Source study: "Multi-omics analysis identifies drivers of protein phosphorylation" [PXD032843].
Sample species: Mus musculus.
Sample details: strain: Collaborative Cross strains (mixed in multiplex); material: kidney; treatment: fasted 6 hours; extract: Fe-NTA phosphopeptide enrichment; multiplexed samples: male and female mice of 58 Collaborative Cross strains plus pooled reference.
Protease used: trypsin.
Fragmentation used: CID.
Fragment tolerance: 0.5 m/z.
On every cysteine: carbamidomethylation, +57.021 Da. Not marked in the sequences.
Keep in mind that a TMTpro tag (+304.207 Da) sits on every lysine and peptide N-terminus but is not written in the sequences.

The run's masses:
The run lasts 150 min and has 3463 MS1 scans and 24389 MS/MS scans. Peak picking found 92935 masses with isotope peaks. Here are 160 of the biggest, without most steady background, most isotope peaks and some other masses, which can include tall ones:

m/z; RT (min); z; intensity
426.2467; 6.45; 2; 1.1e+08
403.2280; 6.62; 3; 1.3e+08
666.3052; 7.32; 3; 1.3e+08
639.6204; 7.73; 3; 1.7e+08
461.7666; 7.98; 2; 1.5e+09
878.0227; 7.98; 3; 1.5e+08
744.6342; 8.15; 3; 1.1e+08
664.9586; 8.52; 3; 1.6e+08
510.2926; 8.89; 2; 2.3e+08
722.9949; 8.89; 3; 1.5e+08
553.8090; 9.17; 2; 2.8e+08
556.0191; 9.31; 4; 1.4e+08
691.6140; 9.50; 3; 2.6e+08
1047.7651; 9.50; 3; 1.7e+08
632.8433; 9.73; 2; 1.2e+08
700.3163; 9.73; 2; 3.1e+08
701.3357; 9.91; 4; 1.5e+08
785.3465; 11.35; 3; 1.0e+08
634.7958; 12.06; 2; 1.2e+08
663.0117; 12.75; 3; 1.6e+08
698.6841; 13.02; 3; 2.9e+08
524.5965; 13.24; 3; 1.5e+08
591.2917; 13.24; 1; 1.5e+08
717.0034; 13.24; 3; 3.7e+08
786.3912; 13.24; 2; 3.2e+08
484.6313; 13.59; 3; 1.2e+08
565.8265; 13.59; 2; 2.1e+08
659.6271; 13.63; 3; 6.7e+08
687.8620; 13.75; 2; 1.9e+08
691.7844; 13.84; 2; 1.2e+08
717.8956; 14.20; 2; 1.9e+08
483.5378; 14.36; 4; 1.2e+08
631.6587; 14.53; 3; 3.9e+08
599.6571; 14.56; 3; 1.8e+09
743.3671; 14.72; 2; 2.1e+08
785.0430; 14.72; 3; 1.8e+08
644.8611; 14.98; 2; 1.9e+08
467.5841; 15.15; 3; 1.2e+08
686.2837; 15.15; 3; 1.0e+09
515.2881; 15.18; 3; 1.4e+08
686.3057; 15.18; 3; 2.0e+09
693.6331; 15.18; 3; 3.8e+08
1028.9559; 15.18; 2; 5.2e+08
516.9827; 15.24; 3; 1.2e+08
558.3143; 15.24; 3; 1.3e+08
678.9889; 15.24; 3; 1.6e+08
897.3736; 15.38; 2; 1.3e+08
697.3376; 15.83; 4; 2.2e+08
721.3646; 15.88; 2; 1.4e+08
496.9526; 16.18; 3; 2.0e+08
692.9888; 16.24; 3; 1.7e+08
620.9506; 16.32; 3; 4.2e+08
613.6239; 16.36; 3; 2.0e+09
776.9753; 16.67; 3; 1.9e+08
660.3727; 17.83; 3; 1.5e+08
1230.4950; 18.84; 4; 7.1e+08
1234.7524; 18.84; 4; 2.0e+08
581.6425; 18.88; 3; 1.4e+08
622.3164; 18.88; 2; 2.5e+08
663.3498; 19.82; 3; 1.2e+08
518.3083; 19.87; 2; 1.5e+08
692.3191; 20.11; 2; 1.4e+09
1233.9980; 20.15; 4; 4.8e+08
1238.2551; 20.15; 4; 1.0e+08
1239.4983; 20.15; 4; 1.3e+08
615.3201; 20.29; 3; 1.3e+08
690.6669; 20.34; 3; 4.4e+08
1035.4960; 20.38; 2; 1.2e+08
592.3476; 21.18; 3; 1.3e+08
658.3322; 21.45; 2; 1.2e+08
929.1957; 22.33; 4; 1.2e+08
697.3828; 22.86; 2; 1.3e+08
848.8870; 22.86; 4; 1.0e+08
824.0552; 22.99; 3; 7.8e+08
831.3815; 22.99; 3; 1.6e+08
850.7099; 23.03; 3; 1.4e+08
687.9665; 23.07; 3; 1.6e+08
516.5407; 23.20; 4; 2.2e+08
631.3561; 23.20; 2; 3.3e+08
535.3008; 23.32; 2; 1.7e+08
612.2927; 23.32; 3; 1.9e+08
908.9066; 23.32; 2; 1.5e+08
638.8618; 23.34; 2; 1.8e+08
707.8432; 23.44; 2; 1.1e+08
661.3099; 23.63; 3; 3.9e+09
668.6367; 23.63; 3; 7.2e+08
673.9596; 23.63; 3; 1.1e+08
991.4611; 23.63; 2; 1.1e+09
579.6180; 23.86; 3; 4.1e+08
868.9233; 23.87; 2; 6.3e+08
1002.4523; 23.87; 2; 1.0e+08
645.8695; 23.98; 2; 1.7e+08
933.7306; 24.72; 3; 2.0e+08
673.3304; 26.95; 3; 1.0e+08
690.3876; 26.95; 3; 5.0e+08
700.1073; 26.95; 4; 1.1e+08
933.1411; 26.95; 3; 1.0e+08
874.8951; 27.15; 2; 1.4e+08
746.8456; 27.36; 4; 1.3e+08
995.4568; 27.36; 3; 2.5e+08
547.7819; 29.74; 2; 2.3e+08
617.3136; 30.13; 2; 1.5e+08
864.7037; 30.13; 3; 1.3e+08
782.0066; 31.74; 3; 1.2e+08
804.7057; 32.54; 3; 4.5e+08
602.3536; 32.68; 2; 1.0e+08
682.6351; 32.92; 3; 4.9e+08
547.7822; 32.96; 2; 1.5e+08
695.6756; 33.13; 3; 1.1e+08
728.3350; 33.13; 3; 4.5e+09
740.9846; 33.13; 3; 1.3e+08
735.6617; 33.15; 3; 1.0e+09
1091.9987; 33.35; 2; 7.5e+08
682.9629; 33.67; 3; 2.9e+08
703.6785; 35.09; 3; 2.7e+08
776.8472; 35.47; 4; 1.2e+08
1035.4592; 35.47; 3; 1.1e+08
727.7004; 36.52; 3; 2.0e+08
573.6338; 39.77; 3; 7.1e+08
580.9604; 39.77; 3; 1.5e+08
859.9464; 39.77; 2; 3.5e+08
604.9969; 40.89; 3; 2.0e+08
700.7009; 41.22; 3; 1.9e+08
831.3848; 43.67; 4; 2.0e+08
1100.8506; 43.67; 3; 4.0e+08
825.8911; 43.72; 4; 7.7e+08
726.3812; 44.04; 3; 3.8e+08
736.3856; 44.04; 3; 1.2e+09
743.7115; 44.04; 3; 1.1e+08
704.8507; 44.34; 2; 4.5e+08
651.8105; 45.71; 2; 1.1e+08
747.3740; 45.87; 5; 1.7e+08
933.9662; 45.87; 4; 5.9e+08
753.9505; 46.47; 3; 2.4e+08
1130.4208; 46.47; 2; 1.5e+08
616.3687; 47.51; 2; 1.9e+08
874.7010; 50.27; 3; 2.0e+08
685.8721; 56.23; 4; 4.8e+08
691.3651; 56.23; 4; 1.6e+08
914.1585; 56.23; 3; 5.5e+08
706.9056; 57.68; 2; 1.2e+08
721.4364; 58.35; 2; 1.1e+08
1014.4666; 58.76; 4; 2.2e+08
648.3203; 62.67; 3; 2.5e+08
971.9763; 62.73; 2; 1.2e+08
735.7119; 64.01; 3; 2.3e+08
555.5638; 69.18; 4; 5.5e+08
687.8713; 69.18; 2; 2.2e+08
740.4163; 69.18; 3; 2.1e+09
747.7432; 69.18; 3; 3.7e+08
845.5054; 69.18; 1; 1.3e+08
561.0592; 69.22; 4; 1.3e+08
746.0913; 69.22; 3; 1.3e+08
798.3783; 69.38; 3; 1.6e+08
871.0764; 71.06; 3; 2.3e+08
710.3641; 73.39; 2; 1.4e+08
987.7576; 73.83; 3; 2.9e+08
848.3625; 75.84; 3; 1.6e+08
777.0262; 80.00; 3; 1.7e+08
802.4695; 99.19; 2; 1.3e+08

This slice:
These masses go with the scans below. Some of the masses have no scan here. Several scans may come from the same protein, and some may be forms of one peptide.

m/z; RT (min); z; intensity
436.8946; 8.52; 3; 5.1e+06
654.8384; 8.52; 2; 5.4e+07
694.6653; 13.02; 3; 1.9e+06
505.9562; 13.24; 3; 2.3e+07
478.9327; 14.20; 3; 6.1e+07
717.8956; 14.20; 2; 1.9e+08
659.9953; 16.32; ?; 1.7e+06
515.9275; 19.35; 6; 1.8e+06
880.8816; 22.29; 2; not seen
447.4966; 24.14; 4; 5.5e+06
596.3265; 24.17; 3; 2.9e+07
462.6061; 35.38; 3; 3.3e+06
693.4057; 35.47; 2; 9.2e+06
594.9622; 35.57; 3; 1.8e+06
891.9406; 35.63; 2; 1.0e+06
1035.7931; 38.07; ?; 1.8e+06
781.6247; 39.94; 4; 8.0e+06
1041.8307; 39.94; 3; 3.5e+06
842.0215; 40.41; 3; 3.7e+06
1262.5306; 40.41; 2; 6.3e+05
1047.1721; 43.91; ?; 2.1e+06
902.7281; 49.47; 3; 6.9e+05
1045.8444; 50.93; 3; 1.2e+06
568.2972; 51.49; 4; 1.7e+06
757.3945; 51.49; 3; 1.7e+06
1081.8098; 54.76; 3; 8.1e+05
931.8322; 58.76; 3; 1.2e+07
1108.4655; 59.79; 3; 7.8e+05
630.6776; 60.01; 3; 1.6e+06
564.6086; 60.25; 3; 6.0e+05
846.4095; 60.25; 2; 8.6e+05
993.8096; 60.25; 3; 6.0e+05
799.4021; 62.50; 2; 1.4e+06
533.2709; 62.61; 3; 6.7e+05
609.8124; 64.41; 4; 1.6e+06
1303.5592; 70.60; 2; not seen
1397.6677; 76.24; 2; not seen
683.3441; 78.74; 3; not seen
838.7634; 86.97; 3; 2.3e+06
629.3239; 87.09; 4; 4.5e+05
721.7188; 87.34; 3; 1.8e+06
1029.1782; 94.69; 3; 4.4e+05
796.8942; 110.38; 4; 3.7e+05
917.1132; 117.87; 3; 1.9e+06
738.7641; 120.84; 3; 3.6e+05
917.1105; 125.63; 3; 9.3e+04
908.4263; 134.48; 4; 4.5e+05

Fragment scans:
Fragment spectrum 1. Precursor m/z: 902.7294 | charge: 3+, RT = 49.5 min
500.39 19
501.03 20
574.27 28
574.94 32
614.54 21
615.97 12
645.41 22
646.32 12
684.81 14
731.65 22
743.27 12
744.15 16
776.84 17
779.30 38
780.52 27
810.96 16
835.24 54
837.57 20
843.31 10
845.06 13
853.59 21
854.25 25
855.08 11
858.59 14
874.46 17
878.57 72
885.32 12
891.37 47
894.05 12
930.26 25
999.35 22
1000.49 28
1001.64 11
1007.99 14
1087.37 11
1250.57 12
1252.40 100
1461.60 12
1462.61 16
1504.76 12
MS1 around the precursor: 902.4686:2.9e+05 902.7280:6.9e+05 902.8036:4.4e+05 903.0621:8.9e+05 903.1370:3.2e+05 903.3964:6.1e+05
Annotated peaks: y7 (779.30); y11++ (614.54); y15++ (854.25); b6 (1000.49); b7 (1087.37); b8 (1250.57); b12++ (837.57); y12-H3PO4++ (615.97); b10-H2O (1461.60); b6 isotope (1001.64)
Assignment: GSDYSWSYQTPPSS(ph)PSTTMSR (weak, 55%) / GSDYSWSYQT(ph)PPSSPSTTMSR (very weak, 20%) / GSDYSWSYQTPPS(ph)SPSTTMSR (very weak, 5%)

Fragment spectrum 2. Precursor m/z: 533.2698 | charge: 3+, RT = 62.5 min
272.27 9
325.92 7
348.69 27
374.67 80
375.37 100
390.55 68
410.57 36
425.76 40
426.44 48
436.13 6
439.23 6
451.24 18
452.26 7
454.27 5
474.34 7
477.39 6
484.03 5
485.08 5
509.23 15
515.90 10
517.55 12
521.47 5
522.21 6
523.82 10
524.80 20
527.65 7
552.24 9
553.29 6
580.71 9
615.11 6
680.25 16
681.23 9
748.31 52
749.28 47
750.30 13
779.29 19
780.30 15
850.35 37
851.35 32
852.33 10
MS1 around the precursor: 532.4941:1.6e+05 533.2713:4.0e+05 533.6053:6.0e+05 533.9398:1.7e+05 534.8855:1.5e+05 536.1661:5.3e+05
Annotated peaks: y2 (272.27); y3 (439.23); y4 (552.24); y6 (748.31); y6++ (374.67); y9++ (517.55); b1 (436.13); b3 (680.25); b4 (779.29); b5 (850.35); b5++ (425.76); b6++ (474.34); b7++ (523.82); b8++ (580.71); y4-H3PO4 (454.27); b3 isotope (681.23)
Assignment: MEDVAPVLS(ph)PR (very strong, 99%)

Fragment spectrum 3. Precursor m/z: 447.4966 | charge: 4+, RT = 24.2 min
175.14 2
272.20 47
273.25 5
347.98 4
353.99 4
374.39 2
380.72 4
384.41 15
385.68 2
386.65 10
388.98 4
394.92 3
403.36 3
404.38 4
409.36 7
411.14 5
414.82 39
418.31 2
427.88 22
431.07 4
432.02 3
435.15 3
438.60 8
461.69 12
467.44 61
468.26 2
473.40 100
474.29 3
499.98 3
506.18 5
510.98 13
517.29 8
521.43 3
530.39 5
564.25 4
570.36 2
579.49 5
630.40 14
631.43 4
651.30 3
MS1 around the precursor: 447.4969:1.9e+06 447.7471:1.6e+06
Annotated peaks: y1 (175.14); y2 (272.20); y8++ (467.44); y9++ (510.98); y10++ (579.49); y10+++ (386.65); b1 (404.38); b2 (517.29); b3 (630.40); b4++ (384.41); b5++ (427.88); y9-H3PO4++ (461.69); y10-H3PO4++ (530.39); b11-H3PO4+++ (473.40)
Assignment: VLLHSPGRPSS(ph)PR (strong, 90%) / VLLHSPGRPS(ph)SPR (very weak, 10%)

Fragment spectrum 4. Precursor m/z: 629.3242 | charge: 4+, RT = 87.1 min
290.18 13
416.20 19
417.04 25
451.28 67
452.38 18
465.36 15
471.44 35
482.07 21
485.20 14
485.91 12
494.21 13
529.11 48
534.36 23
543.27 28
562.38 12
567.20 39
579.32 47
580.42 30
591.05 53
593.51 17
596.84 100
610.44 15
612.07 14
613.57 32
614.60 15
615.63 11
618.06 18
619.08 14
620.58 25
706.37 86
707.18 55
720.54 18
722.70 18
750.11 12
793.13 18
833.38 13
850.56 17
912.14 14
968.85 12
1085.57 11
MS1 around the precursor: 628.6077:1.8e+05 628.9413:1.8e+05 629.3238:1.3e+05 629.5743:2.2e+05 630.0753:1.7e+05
Annotated peaks: y1 (451.28); y2 (579.32); y2++ (290.18); y7++ (529.11); y8++ (593.51); y10++ (706.37); y11++ (750.11); b14++ (912.14); b15++ (968.85); y2-NH3 (562.38); b3-H2O (610.44); b7-H2O (1085.57); y1 isotope (452.38)
Assignment: GVS(ph)WDSSPEEPGPLLQK (weak, 60%) / GVSWDSS(ph)PEEPGPLLQK (very weak, 30%) / GVSWDS(ph)SPEEPGPLLQK (very weak, 5%)

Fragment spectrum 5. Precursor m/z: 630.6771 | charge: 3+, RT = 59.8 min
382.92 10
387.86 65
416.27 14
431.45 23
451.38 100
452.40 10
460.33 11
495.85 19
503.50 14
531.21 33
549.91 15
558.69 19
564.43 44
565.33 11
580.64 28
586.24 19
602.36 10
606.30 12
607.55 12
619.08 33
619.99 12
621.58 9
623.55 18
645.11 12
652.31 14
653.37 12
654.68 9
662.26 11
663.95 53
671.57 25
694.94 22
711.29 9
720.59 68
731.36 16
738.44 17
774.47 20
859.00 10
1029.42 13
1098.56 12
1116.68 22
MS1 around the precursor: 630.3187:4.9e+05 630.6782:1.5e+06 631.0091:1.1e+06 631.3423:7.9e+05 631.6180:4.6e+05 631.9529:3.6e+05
Annotated peaks: y1 (451.38); y2 (564.43); y4 (774.47); y4++ (387.86); y5++ (431.45); y6++ (495.85); b8 (1029.42); b10++ (607.55); b11++ (663.95); b12++ (720.59); y9-H3PO4++ (602.36); y12-H3PO4++ (694.94); b5-H2O (738.44); b9-H2O++ (549.91); b9++ or b10-H3PO4++ (558.69); b9 or y8-H2O (1116.68); y1 isotope (452.40); y2 isotope (565.33)
Assignment: VAGGS(ph)GSESPLLK (moderate, 75%) / VAGGSGS(ph)ESPLLK (very weak, 20%)

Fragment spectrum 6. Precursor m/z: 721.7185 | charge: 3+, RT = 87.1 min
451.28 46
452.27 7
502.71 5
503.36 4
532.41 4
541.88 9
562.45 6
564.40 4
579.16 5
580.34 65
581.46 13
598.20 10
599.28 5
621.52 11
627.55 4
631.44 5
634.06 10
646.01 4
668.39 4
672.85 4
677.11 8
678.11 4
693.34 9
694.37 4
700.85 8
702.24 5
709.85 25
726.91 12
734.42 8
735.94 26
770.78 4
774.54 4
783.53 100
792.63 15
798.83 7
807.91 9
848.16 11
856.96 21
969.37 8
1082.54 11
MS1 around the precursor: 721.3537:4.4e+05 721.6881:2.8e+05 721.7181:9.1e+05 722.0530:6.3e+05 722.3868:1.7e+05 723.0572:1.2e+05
Annotated peaks: y1 (451.28); y2 (580.34); y3 (693.34); y8++ (598.20); b6 (969.37); b7 (1082.54); b7++ (541.88); b11++ (735.94); b12++ (792.63); b13++ (856.96); b11-H2O++ (726.91); b12-H2O++ (783.53); b13-H3PO4++ (807.91); b13-H2O++ (848.16); y1 isotope (452.27); y2 isotope (581.46); y3 isotope (694.37)
Assignment: SS(ph)PSLLIDGDTLEK (weak, 60%) / SSPS(ph)LLIDGDTLEK (very weak, 25%) / S(ph)SPSLLIDGDTLEK (very weak, 5%)

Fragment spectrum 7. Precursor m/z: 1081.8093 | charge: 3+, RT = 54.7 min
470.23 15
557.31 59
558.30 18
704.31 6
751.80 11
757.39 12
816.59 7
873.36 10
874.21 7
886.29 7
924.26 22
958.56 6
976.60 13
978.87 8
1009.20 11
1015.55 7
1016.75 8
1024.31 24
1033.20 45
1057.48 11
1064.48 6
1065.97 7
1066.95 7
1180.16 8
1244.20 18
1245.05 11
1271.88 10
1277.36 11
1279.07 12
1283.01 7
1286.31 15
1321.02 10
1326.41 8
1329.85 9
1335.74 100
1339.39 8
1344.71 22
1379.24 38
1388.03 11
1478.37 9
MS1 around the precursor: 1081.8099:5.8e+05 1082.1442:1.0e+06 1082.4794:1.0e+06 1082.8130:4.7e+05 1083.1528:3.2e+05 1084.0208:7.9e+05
Annotated peaks: y4 (470.23); y7 (757.39); y8 (886.29); y9 (1015.55); b3 (704.31); b10++ (751.80); b12++ (873.36); b13++ (924.26); b18++ (1244.20); b21++ (1388.03); b14-H3PO4++ (958.56); b16-H3PO4++ (1065.97); y5 or b2 (557.31)
Assignment: DHFPIEEAEEEDTS(ph)SQEESISPTPR (weak, 50%) / DHFPIEEAEEEDTSS(ph)QEESISPTPR (very weak, 30%) / DHFPIEEAEEEDT(ph)SSQEESISPTPR (very weak, 10%)

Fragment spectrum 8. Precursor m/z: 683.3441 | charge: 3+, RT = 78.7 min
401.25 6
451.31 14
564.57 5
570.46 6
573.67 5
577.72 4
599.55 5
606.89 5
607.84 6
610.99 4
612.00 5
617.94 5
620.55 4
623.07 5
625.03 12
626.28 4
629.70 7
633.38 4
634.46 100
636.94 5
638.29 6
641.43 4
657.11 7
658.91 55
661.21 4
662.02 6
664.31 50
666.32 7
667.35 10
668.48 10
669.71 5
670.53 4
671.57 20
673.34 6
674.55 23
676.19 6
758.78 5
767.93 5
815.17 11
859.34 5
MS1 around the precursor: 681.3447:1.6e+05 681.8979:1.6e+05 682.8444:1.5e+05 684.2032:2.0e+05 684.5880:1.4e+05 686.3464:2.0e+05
Annotated peaks: none
Assignment: unassigned

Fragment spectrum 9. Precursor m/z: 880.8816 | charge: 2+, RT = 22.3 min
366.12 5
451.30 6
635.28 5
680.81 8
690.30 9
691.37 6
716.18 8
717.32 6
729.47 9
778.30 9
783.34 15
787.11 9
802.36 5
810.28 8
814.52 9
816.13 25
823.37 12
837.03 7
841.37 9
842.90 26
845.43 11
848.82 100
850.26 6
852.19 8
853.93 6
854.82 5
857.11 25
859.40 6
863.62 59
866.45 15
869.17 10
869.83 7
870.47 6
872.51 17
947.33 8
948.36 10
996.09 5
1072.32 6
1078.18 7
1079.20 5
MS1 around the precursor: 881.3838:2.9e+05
Annotated peaks: y7 (716.18); b5 (690.30); b6 (857.11); b8-H3PO4 (947.33)
Assignment: AEGGAS(ph)STPEDADGI (very weak, 20%) / AEGGASST(ph)PEDADGI (very weak, 20%) / AEGGASS(ph)TPEDADGI (very weak, 20%)

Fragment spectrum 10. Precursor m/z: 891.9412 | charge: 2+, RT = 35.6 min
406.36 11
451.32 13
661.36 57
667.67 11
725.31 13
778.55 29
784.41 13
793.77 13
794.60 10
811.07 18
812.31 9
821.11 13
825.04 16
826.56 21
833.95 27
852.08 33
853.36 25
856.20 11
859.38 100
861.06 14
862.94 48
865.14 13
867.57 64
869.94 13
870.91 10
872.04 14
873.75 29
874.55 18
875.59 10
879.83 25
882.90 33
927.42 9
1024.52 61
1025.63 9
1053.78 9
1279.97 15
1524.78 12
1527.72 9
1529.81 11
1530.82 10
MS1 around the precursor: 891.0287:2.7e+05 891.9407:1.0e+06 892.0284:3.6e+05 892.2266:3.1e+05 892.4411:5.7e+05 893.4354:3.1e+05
Annotated peaks: y1 (451.32); y4 (725.31); y5 (826.56); y6 (927.42); y7 (1024.52); b1 (406.36); b4 (856.20); b3-H3PO4 (661.36); b5-H3PO4 (859.38); prec-H2O++ (882.90); y7 isotope (1025.63)
Assignment: TWS(ph)PTTCGGK (very strong, 98%)

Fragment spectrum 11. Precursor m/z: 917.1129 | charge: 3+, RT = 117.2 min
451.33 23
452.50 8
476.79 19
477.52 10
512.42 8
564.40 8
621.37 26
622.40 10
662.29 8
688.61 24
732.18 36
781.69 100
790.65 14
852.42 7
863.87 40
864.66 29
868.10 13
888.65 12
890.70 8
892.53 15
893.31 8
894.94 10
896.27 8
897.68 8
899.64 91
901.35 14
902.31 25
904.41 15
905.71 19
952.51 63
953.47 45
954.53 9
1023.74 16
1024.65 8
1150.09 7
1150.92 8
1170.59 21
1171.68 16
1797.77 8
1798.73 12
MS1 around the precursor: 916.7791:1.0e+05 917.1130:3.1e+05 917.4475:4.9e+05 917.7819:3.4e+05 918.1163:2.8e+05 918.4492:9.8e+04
Annotated peaks: y1 (451.33); y2 (564.40); y3 (621.37); y6 (952.51); y6++ (476.79); y7 (1023.74); y7++ (512.42); y8 (1170.59); b11++ (790.65); b12++ (863.87); b13 (1797.77); b13++ (899.64); b10-H2O++ (732.18); b11-H2O++ (781.69); y1 isotope (452.50); y3 isotope (622.40); y6 isotope (953.47); y7 isotope (1024.65); y8 isotope (1171.68)
Assignment: FDSNEEDTAS(ph)VFAPSFGLK (weak, 45%) / FDSNEEDT(ph)ASVFAPSFGLK (very weak, 25%) / FDS(ph)NEEDTASVFAPSFGLK (very weak, 20%)

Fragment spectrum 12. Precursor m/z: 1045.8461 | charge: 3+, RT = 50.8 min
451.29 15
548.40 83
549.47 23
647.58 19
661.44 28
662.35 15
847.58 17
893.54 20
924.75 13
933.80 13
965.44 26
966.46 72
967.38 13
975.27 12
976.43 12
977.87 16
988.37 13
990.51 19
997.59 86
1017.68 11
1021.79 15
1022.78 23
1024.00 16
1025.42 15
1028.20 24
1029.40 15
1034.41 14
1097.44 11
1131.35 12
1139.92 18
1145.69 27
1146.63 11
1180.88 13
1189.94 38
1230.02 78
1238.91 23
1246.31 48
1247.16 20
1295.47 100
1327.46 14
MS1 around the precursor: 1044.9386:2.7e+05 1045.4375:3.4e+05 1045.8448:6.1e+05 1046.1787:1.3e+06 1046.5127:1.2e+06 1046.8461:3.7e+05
Annotated peaks: y1 (451.29); y2 (548.40); y3 (661.44); y5 (847.58); y15++ (966.46); b6-H2O (990.51); y2 isotope (549.47); y3 isotope (662.35)
Assignment: RADNCSPVAEEETTGS(ph)AESVLPK (weak, 50%) / RADNCSPVAEEETT(ph)GSAESVLPK (very weak, 15%) / RADNCSPVAEEET(ph)TGSAESVLPK (very weak, 10%) / RADNCS(ph)PVAEEETTGSAESVLPK (very weak, 10%)

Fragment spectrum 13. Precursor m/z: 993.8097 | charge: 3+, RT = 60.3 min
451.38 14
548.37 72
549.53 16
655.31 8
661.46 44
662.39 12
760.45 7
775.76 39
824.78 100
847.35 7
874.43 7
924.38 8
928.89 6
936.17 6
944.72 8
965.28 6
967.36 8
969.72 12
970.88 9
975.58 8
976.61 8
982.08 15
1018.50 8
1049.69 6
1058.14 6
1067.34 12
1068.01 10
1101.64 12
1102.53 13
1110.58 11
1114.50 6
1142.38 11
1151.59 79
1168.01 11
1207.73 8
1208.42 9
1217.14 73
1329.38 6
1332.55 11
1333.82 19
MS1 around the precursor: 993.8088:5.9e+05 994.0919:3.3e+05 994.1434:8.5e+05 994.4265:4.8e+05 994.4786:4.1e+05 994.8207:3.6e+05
Annotated peaks: y1 (451.38); y2 (548.37); y3 (661.46); y4 (760.45); b17++ (1067.34); b14-H3PO4++ (874.43); b17-H2O++ (1058.14); b20-H3PO4++ (1168.01); b20-H2O++ (1207.73); b18-H2O++ or b8-H3PO4 (1101.64); b18++ or b7-H2O (1110.58); y2 isotope (549.53); y3 isotope (662.39)
Assignment: ADNCS(ph)PVAEEETTGSAESVLPK (moderate, 80%)

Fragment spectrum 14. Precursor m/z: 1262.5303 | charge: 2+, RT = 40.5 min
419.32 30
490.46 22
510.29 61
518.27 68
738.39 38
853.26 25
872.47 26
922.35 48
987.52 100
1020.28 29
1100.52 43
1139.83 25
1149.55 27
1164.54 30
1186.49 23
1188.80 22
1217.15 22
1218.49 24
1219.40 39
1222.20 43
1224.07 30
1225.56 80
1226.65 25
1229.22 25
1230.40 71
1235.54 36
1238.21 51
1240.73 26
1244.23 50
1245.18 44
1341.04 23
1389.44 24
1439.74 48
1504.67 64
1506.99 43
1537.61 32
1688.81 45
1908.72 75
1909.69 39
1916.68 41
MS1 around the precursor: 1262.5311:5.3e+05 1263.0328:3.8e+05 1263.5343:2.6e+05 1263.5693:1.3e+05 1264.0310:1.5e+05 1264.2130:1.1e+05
Annotated peaks: y4 (510.29); y6 (738.39); y7 (853.26); y8 (1020.28); y12 (1537.61); y15 (1909.69); b1 (419.32); b2 (518.27); b5 (872.47); b6 (987.52); b7 (1100.52); b10 (1504.67); y8-H3PO4 (922.35); y12-H3PO4 (1439.74); y16-H3PO4 (1908.72); b12-H3PO4 (1688.81); a2 (490.46)
Assignment: NVPQEDICEDS(ph)DIDGDYR (very strong, 99%)

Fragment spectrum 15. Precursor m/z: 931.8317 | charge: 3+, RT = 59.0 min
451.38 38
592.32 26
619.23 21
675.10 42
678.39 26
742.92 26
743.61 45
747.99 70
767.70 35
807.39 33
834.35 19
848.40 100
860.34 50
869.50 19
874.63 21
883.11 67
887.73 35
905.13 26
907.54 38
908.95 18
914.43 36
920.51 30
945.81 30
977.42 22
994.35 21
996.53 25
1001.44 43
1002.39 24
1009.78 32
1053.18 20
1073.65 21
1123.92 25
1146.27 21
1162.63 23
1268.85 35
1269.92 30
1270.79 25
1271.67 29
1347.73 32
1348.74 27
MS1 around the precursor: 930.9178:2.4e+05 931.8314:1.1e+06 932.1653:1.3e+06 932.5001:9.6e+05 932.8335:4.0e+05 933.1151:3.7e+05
Annotated peaks: y1 (451.38); y3 (678.39); y4 (807.39); y6 (977.42); y8 (1162.63); y10 (1347.73); y11++ (742.92); y13++ (848.40); y17++ (1053.18); b3 (592.32); b15++ (908.95); b17++ (994.35); b8-H3PO4 (1001.44); b11-H3PO4++ (675.10); b13-H3PO4++ (767.70); b18-H3PO4++ (1009.78); b8-H3PO4 isotope (1002.39)
Assignment: TVSPGSVS(ph)PIHGQGQAVENLK (moderate, 65%) / TVSPGS(ph)VSPIHGQGQAVENLK (very weak, 25%) / TVS(ph)PGSVSPIHGQGQAVENLK (very weak, 5%)

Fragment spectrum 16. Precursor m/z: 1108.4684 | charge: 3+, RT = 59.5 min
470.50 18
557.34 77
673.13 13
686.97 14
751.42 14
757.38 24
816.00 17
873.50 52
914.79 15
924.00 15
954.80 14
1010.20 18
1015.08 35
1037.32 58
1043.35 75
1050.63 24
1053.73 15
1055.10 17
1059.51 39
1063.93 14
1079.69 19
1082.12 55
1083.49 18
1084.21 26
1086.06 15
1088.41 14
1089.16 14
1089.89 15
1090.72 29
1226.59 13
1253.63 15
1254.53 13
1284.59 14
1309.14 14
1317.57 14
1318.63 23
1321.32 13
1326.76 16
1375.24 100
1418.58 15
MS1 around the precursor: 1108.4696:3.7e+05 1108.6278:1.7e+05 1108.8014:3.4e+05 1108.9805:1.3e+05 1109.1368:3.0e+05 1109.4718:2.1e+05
Annotated peaks: y4 (470.50); y7 (757.38); b6 (1043.35); b9++ (686.97); b10++ (751.42); b11++ (816.00); b12++ (873.50); b13++ (924.00); b15-H2O++ (1082.12); b19-H2O++ (1318.63); b21-H2O++ (1418.58); y5 or b2 (557.34); b20-H2O++ or y23-H2O++ (1375.24)
Assignment: DHFPIEEAEEEDTS(ph)S(ph)QEESISPTPR (very weak, 20%) / DHFPIEEAEEEDTSSQEES(ph)IS(ph)PTPR (very weak, 15%) / DHFPIEEAEEEDTSS(ph)QEESIS(ph)PTPR (very weak, 15%) / DHFPIEEAEEEDTS(ph)SQEESIS(ph)PTPR (very weak, 10%)

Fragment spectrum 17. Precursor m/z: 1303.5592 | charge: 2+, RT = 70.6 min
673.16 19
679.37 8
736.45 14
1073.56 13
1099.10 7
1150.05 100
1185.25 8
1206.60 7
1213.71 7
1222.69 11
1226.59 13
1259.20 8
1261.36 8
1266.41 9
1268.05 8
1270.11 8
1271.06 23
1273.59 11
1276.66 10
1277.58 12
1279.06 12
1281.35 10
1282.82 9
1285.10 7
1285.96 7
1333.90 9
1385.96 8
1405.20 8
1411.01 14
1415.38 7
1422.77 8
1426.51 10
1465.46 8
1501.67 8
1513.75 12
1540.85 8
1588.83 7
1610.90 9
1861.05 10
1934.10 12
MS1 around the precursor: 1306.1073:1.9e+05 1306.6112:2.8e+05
Annotated peaks: none
Assignment: unknown

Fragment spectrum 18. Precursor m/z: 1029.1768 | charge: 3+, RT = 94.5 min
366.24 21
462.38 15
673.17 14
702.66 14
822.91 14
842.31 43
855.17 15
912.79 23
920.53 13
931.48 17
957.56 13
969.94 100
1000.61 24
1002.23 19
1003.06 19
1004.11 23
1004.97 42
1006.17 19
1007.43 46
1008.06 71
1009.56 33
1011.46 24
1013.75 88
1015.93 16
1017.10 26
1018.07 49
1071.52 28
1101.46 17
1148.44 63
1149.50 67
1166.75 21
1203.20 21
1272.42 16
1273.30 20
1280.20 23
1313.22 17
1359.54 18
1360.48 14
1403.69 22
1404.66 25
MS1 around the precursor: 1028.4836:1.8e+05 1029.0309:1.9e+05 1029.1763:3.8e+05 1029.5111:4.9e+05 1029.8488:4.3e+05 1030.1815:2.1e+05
Annotated peaks: y4 (462.38); y13 (1359.54); y16++ (842.31); y19++ (969.94); b8 (1148.44); b11 (1403.69); y20-H2O++ (1017.10); y23-H3PO4++ (1149.50); b4-H2O (673.17); a7 (1007.43); b6 or y19-H3PO4++ (920.53); y13 isotope (1360.48)
Assignment: SSDPTQDLPGTPLLS(ph)PSSSTSALSVTR (very weak, 20%) / SSDPTQDLPGTPLLSPSSSTS(ph)ALSVTR (very weak, 20%) / SSDPTQDLPGTPLLSPSSS(ph)TSALSVTR (very weak, 15%) / SSDPTQDLPGTPLLSPSS(ph)STSALSVTR (very weak, 10%)

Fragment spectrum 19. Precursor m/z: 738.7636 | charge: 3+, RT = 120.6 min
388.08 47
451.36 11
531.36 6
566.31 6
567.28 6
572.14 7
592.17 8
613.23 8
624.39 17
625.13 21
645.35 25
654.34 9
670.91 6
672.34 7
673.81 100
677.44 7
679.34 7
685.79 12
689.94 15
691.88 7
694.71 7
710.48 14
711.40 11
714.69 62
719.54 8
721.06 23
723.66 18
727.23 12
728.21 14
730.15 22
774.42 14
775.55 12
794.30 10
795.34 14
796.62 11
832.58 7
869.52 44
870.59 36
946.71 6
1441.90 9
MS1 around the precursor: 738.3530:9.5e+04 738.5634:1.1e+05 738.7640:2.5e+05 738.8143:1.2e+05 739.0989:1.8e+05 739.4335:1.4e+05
Annotated peaks: y1 (451.36); y3 (677.44); y4 (774.42); y4++ (388.08); y8++ (625.13); y9++ (673.81); y10++ (730.15); b6 (869.52); y9-H3PO4++ (624.39); b11-H3PO4++ (672.34); b11++ or y10-H2O++ (721.06)
Assignment: GLAPLLPS(ph)PPLPPEK (very strong, 99%)

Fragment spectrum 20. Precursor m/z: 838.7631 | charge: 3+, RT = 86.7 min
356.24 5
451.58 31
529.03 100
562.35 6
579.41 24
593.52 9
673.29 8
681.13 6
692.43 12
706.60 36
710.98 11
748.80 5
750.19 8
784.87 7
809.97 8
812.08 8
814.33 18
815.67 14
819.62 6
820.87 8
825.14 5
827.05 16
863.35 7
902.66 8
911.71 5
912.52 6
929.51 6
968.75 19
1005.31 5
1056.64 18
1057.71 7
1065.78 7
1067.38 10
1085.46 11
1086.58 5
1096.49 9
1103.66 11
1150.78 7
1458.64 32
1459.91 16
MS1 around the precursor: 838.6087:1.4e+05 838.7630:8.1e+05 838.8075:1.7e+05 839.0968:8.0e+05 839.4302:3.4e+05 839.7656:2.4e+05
Annotated peaks: y1 (451.58); y2 (579.41); y3 (692.43); y5 (902.66); y7 (1056.64); y7++ (529.03); y8++ (593.52); y10++ (706.60); y11++ (750.19); b4 (814.33); b5 (929.51); b7 (1103.66); b10 (1458.64); b15++ (968.75); y2-NH3 (562.35); b7-H2O (1085.46); b10-H3PO4++ (681.13); b14-H3PO4++ (863.35); y7 isotope (1057.71); b7-H2O isotope (1086.58)
Assignment: GVS(ph)WDSSPEEPGPLLQK (strong, 90%)

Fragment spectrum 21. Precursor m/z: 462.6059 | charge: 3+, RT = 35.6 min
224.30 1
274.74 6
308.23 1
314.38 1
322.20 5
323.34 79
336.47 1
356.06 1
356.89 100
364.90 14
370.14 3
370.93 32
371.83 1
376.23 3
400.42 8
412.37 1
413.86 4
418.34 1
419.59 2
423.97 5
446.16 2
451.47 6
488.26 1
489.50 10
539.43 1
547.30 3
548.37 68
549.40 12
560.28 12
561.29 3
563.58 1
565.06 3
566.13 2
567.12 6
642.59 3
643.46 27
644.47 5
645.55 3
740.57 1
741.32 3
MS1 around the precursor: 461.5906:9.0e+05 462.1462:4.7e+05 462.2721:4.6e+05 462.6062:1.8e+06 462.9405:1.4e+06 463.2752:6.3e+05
Annotated peaks: y1 (451.47); y2 (548.37); y2++ (274.74); y3++ (323.34); y4++ (413.86); b1 (376.23); b2 (489.50); b3 (560.28); b4 (741.32); y4-H3PO4++ (364.90); y5-H3PO4++ (400.42); b4-H3PO4 (643.46); b4-H3PO4++ (322.20); b5-H3PO4++ or b4++ (370.93); y2 isotope (549.40); b3 isotope (561.29); b4-H3PO4 isotope (644.47)
Assignment: ALAT(ph)PPK (very strong, 99%)

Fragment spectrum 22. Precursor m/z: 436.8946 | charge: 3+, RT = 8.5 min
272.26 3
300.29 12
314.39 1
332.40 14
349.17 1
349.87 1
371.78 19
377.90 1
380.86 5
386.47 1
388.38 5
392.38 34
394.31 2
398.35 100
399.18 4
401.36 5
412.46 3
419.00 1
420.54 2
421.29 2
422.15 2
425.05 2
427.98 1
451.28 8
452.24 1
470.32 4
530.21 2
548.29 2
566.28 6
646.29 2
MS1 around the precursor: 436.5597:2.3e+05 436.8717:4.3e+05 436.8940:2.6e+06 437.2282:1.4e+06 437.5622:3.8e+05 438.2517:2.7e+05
Annotated peaks: y4 (470.32); b1 (392.38); b4++ (371.78); y6-H3PO4 (566.28); y7-H3PO4++ (332.40)
Assignment: SRPPPAGS(ph)R (strong, 95%)

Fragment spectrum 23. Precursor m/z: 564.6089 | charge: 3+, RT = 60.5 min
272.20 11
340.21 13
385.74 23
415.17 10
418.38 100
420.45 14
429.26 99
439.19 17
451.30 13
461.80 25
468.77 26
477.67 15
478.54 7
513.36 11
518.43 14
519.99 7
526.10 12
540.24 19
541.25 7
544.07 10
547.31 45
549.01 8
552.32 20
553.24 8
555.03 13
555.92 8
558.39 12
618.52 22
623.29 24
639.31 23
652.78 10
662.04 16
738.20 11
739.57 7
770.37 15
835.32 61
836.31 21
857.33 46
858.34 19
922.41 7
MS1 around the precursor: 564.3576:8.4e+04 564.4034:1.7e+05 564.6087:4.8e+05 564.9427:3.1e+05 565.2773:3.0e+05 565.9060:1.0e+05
Annotated peaks: y2 (272.20); y3 (439.19); y4 (552.32); y5 (639.31); y6 (738.20); y7 (835.32); y7++ (418.38); y8 (922.41); y8++ (461.80); b3 (623.29); b4 (770.37); b5 (857.33); b5++ (429.26); b6++ (477.67); b6-H2O++ (468.77); b7-H2O++ (518.43); b9-H2O++ (618.52); b10-H3PO4++ (662.04); y4 isotope (553.24); y7 isotope (836.31); b5 isotope (858.34)
Assignment: SACFSPVSLS(ph)PR (strong, 95%)

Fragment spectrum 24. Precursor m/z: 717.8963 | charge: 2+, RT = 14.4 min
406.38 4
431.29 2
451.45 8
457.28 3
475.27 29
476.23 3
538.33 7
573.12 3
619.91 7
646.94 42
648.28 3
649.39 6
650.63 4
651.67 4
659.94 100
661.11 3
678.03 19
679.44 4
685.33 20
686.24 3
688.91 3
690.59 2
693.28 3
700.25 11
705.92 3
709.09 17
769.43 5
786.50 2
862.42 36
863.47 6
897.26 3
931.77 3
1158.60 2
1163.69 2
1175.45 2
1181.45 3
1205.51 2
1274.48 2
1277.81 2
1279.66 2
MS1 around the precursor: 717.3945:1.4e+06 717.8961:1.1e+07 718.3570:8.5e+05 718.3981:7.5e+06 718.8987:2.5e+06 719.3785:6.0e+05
Annotated peaks: y1 (451.45); y2 (538.33); y5 (862.42); b1 (406.38); b2 (573.12); b4 (769.43); y3-NH3 (649.39); y6-H3PO4 (931.77); b2-H3PO4 (475.27); prec-H2O++ (709.09); b2-H3PO4 isotope (476.23); y5 isotope (863.47)
Assignment: TS(ph)PVQSK (very strong, 99%)

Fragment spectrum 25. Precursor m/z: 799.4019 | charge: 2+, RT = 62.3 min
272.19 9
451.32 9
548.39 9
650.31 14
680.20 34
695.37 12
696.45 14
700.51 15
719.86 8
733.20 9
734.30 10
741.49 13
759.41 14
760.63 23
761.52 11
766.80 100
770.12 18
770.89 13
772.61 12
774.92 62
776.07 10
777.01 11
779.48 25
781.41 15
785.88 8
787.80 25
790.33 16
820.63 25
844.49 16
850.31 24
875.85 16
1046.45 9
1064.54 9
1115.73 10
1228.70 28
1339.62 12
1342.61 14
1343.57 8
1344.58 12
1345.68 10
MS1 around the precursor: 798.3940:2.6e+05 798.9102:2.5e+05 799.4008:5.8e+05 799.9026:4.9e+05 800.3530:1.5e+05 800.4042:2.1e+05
Same neutral mass as scan 2, at another charge and at about the same time. The peaks in common include scan 2's b3, b4, b5 and y2.
Annotated peaks: y2 (272.19); b3 (680.20); b4 (779.48); b5 (850.31); b7 (1046.45); y6-H3PO4 (650.31); y10-H3PO4 (1064.54); b9-H3PO4 (1228.70); prec-H2O++ (790.33)
Assignment: MEDVAPVLS(ph)PR (very strong, 99%)

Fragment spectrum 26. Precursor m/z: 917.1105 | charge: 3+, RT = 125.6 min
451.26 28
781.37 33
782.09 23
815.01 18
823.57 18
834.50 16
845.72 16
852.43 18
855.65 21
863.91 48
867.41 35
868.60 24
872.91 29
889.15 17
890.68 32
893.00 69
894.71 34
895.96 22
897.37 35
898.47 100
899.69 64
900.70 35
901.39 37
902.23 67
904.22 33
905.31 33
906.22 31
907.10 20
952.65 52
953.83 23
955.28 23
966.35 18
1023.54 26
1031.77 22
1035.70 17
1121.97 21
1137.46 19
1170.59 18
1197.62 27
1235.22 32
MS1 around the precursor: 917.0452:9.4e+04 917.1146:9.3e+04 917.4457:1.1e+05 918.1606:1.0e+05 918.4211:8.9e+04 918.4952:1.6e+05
Annotated peaks: y1 (451.26); y5 (855.65); y6 (952.65); y7 (1023.54); y8 (1170.59); b5 (897.37); b12++ (863.91); b11-H2O++ (781.37); b12-H3PO4++ (815.01); y6 isotope (953.83)
Assignment: FDSNEEDTAS(ph)VFAPSFGLK (weak, 55%) / FDSNEEDT(ph)ASVFAPSFGLK (very weak, 25%) / FDS(ph)NEEDTASVFAPSFGLK (very weak, 5%)

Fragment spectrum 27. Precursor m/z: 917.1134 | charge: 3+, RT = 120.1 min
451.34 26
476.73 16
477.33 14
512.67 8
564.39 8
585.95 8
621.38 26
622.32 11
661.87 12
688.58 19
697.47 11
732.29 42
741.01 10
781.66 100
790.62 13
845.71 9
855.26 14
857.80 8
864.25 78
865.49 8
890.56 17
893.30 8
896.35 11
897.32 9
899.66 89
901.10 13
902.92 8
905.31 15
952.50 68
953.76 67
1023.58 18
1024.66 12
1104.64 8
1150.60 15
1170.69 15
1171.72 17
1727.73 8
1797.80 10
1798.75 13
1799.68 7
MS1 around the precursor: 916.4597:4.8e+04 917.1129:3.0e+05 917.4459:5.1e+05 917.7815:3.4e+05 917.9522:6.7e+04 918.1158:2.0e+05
Annotated peaks: y1 (451.34); y2 (564.39); y3 (621.38); y6 (952.50); y6++ (476.73); y7 (1023.58); y7++ (512.67); y8 (1170.69); y8++ (585.95); b8++ (661.87); b9++ (697.47); b10++ (741.01); b11++ (790.62); b12++ (864.25); b13 (1797.80); b13++ (899.66); b10-H2O++ (732.29); b11-H2O++ (781.66); b13-H2O++ (890.56); y3 isotope (622.32); y7 isotope (1024.66); b13 isotope (1798.75)
Assignment: FDSNEEDT(ph)ASVFAPSFGLK (weak, 40%) / FDS(ph)NEEDTASVFAPSFGLK (weak, 40%) / FDSNEEDTAS(ph)VFAPSFGLK (very weak, 10%)

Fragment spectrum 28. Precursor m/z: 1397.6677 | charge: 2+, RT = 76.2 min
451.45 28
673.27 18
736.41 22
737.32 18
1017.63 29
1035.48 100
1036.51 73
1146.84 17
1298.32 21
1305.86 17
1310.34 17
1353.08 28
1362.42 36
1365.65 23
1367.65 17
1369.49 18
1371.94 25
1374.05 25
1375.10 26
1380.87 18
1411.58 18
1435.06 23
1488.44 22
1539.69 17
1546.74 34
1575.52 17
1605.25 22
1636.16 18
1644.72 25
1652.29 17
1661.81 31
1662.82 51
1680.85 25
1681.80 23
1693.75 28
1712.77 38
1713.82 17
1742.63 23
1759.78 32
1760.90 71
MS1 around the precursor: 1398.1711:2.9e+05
Annotated peaks: y1 (451.45); y4 (736.41); y7 (1035.48); b13 (1759.78); y7-H2O (1017.63); y13-H2O (1693.75); b10-NH3 (1367.65); b13-H3PO4 (1661.81); b13-NH3 (1742.63); y7 isotope (1036.51)
Assignment: AS(ph)PITNDGEDEFVPSDGLDK (weak, 45%) / ASPIT(ph)NDGEDEFVPSDGLDK (very weak, 15%)

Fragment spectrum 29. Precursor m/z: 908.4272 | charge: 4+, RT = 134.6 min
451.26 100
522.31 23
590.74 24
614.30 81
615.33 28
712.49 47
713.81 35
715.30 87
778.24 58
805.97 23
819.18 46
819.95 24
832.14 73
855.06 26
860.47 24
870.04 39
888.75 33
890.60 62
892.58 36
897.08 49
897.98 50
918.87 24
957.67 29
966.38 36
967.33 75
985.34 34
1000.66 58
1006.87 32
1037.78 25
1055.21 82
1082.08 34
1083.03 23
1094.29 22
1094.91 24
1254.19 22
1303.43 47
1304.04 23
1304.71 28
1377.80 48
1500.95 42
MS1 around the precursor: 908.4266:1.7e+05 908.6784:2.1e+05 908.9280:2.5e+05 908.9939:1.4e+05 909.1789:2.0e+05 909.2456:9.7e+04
Annotated peaks: y1 (451.26); y2 (614.30); y3 (715.30); b8++ (590.74); b10++ (712.49); b11++ (778.24); b14++ (966.38); b19++ (1254.19); b20++ (1303.43); y4-H2O (860.47); y2 isotope (615.33)
Assignment: HSS(ph)ADNLANEMTYITETEDVFYTYK (very weak, 35%) / HS(ph)SADNLANEMTYITETEDVFYTYK (very weak, 30%) / HSSADNLANEMTYITET(ph)EDVFYTYK (very weak, 15%) / HSSADNLANEMTYIT(ph)ETEDVFYTYK (very weak, 10%)

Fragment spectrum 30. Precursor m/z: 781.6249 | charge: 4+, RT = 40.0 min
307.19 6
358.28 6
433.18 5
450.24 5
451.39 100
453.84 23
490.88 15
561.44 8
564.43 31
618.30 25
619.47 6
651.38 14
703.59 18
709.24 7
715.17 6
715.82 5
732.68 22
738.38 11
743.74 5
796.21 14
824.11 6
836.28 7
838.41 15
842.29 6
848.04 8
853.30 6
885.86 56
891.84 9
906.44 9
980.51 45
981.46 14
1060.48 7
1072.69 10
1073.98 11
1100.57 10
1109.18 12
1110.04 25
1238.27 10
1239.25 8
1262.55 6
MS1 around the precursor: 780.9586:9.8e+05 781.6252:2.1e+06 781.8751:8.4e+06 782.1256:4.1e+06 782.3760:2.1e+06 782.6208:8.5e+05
Annotated peaks: y1 (451.39); y2 (564.43); y3 (651.38); y4 (738.38); y6 (906.44); y6++ (453.84); y17++ (1072.69); b2 (561.44); b3 (618.30); b4 (715.17); b4++ (358.28); b7 (980.51); b7++ (490.88); b10 (1262.55); b17++ (1073.98); b14-H3PO4++ (838.41); b18-H2O++ (1100.57); b19-H3PO4++ (1109.18); b3 isotope (619.47); b7 isotope (981.46)
Assignment: QQGPPPAPANDS(ph)DNEEDAPASSLK (very strong, 99%)

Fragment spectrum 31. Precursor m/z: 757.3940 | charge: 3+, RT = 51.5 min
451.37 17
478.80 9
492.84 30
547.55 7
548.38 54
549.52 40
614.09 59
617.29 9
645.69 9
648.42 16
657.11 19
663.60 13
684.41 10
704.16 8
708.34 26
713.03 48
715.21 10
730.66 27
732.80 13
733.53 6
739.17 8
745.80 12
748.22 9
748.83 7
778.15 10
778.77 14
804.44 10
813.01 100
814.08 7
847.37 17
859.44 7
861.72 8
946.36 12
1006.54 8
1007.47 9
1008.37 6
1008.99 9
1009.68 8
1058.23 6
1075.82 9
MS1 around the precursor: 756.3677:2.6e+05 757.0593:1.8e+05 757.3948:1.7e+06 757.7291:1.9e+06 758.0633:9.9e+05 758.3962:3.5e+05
Annotated peaks: y1 (451.37); y2 (548.38); b3 (684.41); b4 (847.37); b5++ (492.84); b7++ (614.09); b10++ (778.77); y5-H3PO4 (859.44); y9-H3PO4++ (663.60); b8-H2O++ (648.42); b11-H3PO4++ (813.01); b12-H3PO4++ or b11++ (861.72)
Assignment: EHLYHLESELS(ph)PK (strong, 95%)

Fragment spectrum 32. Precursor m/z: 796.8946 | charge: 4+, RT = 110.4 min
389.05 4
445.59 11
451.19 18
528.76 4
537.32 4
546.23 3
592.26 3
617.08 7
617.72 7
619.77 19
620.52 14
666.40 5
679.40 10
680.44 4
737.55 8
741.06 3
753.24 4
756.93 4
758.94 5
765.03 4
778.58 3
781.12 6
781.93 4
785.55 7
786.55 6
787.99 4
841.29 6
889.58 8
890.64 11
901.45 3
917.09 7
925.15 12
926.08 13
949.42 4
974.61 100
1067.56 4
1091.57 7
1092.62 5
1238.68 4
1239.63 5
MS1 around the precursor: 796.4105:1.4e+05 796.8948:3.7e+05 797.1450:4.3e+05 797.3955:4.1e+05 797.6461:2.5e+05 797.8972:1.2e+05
Annotated peaks: y8++ (451.19); y9 (1067.56); b4 (679.40); b6 (889.58); b6++ (445.59); b8 (1091.57); b9 (1238.68); b16++ (974.61); b22-H3PO4++ (1239.63); y11++ or b9++ (619.77); y18-H3PO4++ or y17++ (925.15); b4 isotope (680.44); b8 isotope (1092.62)
Assignment: SVTSPISDFPAPPPYSAVS(ph)PPPEAFSR (weak, 50%) / SVTSPISDFPAPPPYSAVSPPPEAFS(ph)R (very weak, 30%) / SVTSPISDFPAPPPYS(ph)AVSPPPEAFSR (very weak, 5%)

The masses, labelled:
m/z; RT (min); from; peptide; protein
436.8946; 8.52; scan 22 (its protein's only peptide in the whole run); SRPPPAGS(ph)R; Ccdc177 (rests on one peptide)
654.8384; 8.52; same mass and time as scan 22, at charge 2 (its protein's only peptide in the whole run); SRPPPAGS(ph)R; Ccdc177 (rests on one peptide)
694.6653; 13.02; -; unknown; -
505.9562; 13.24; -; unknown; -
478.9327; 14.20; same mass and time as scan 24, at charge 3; TS(ph)PVQSK; Gas2
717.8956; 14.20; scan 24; TS(ph)PVQSK; Gas2
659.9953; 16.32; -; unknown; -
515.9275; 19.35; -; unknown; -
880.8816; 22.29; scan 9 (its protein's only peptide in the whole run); AEGGAS(ph)STPEDADGI (only a guess); Rnf113a2, if the peptide is right (rests on one peptide)
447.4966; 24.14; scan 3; VLLHSPGRPSS(ph)PR (site uncertain); Pdlim2
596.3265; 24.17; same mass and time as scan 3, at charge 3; VLLHSPGRPSS(ph)PR (site uncertain); Pdlim2
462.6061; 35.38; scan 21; ALAT(ph)PPK; Pdlim2
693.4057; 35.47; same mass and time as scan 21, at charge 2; ALAT(ph)PPK; Pdlim2
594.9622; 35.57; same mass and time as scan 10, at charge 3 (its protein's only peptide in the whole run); TWS(ph)PTTCGGK; Shb (rests on one peptide)
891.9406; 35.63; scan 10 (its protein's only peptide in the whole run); TWS(ph)PTTCGGK; Shb (rests on one peptide)
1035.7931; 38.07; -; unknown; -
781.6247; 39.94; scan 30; QQGPPPAPANDS(ph)DNEEDAPASSLK; Tanc1
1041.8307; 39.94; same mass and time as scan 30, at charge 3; QQGPPPAPANDS(ph)DNEEDAPASSLK; Tanc1
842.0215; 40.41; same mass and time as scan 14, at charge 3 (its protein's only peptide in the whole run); NVPQEDICEDS(ph)DIDGDYR; Kpna4 (rests on one peptide)
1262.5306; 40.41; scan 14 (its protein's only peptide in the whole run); NVPQEDICEDS(ph)DIDGDYR; Kpna4 (rests on one peptide)
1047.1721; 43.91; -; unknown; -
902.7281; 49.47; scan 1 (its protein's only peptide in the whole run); GSDYSWSYQTPPSS(ph)PSTTMSR (site uncertain); Mtss1 (rests on one peptide)
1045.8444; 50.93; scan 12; RADNCSPVAEEETTGS(ph)AESVLPK (site uncertain); Tanc1
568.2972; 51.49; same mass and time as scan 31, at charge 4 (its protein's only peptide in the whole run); EHLYHLESELS(ph)PK; Myg1 (rests on one peptide)
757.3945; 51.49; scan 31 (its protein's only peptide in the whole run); EHLYHLESELS(ph)PK; Myg1 (rests on one peptide)
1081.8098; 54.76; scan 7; DHFPIEEAEEEDTS(ph)SQEESISPTPR (site uncertain); Tanc1
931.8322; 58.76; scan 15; TVSPGSVS(ph)PIHGQGQAVENLK (site uncertain); Itsn2
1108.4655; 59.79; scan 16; DHFPIEEAEEEDTS(ph)S(ph)QEESISPTPR (only a guess); Tanc1, if the peptide is right
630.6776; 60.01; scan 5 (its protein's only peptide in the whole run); VAGGS(ph)GSESPLLK (site uncertain); Ptdss2 (rests on one peptide)
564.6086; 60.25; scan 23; SACFSPVSLS(ph)PR; Pdlim2
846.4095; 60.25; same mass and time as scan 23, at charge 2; SACFSPVSLS(ph)PR; Pdlim2
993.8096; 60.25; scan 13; ADNCS(ph)PVAEEETTGSAESVLPK (uncertain); Tanc1, if the peptide is right
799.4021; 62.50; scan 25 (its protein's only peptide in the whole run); MEDVAPVLS(ph)PR; Zkscan3 (rests on one peptide)
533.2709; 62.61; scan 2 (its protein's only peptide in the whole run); MEDVAPVLS(ph)PR; Zkscan3 (rests on one peptide)
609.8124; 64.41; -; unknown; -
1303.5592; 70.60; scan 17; unknown; -
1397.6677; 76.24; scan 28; AS(ph)PITNDGEDEFVPSDGLDK (only a guess); Top2b, if the peptide is right
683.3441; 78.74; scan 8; unknown; -
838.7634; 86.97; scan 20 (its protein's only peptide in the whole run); GVS(ph)WDSSPEEPGPLLQK; Irag1 (rests on one peptide)
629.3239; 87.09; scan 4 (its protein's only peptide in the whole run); GVS(ph)WDSSPEEPGPLLQK (site uncertain); Irag1 (rests on one peptide)
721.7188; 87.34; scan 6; SS(ph)PSLLIDGDTLEK (site uncertain); Fgd5
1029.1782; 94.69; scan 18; SSDPTQDLPGTPLLS(ph)PSSSTSALSVTR (only a guess); Tanc1, if the peptide is right
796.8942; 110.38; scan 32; SVTSPISDFPAPPPYSAVS(ph)PPPEAFSR (site uncertain); Synpo2
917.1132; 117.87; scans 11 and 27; FDSNEEDTAS(ph)VFAPSFGLK (site uncertain); Top2b
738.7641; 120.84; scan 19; GLAPLLPS(ph)PPLPPEK; Arid5b
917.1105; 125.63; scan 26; FDSNEEDTAS(ph)VFAPSFGLK (site uncertain); Top2b
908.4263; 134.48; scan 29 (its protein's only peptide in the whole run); HSS(ph)ADNLANEMTYITETEDVFYTYK (site uncertain); Ptpn3 (rests on one peptide)

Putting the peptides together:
- Scans 3, 21 and 23: 3 peptides of PDZ and LIM domain protein 2 (Pdlim2, Q8R1G6). These scans cover residues 120-131, 195-207 and 273-279 of its 349 residues.
- Scans 7, 12 and 30: 3 peptides of Protein TANC1 (Tanc1, Q0VGY8). These scans cover residues 262-284 and 1425-1473 of its 1856 residues. Scans 13, 16 and 18 may belong here too.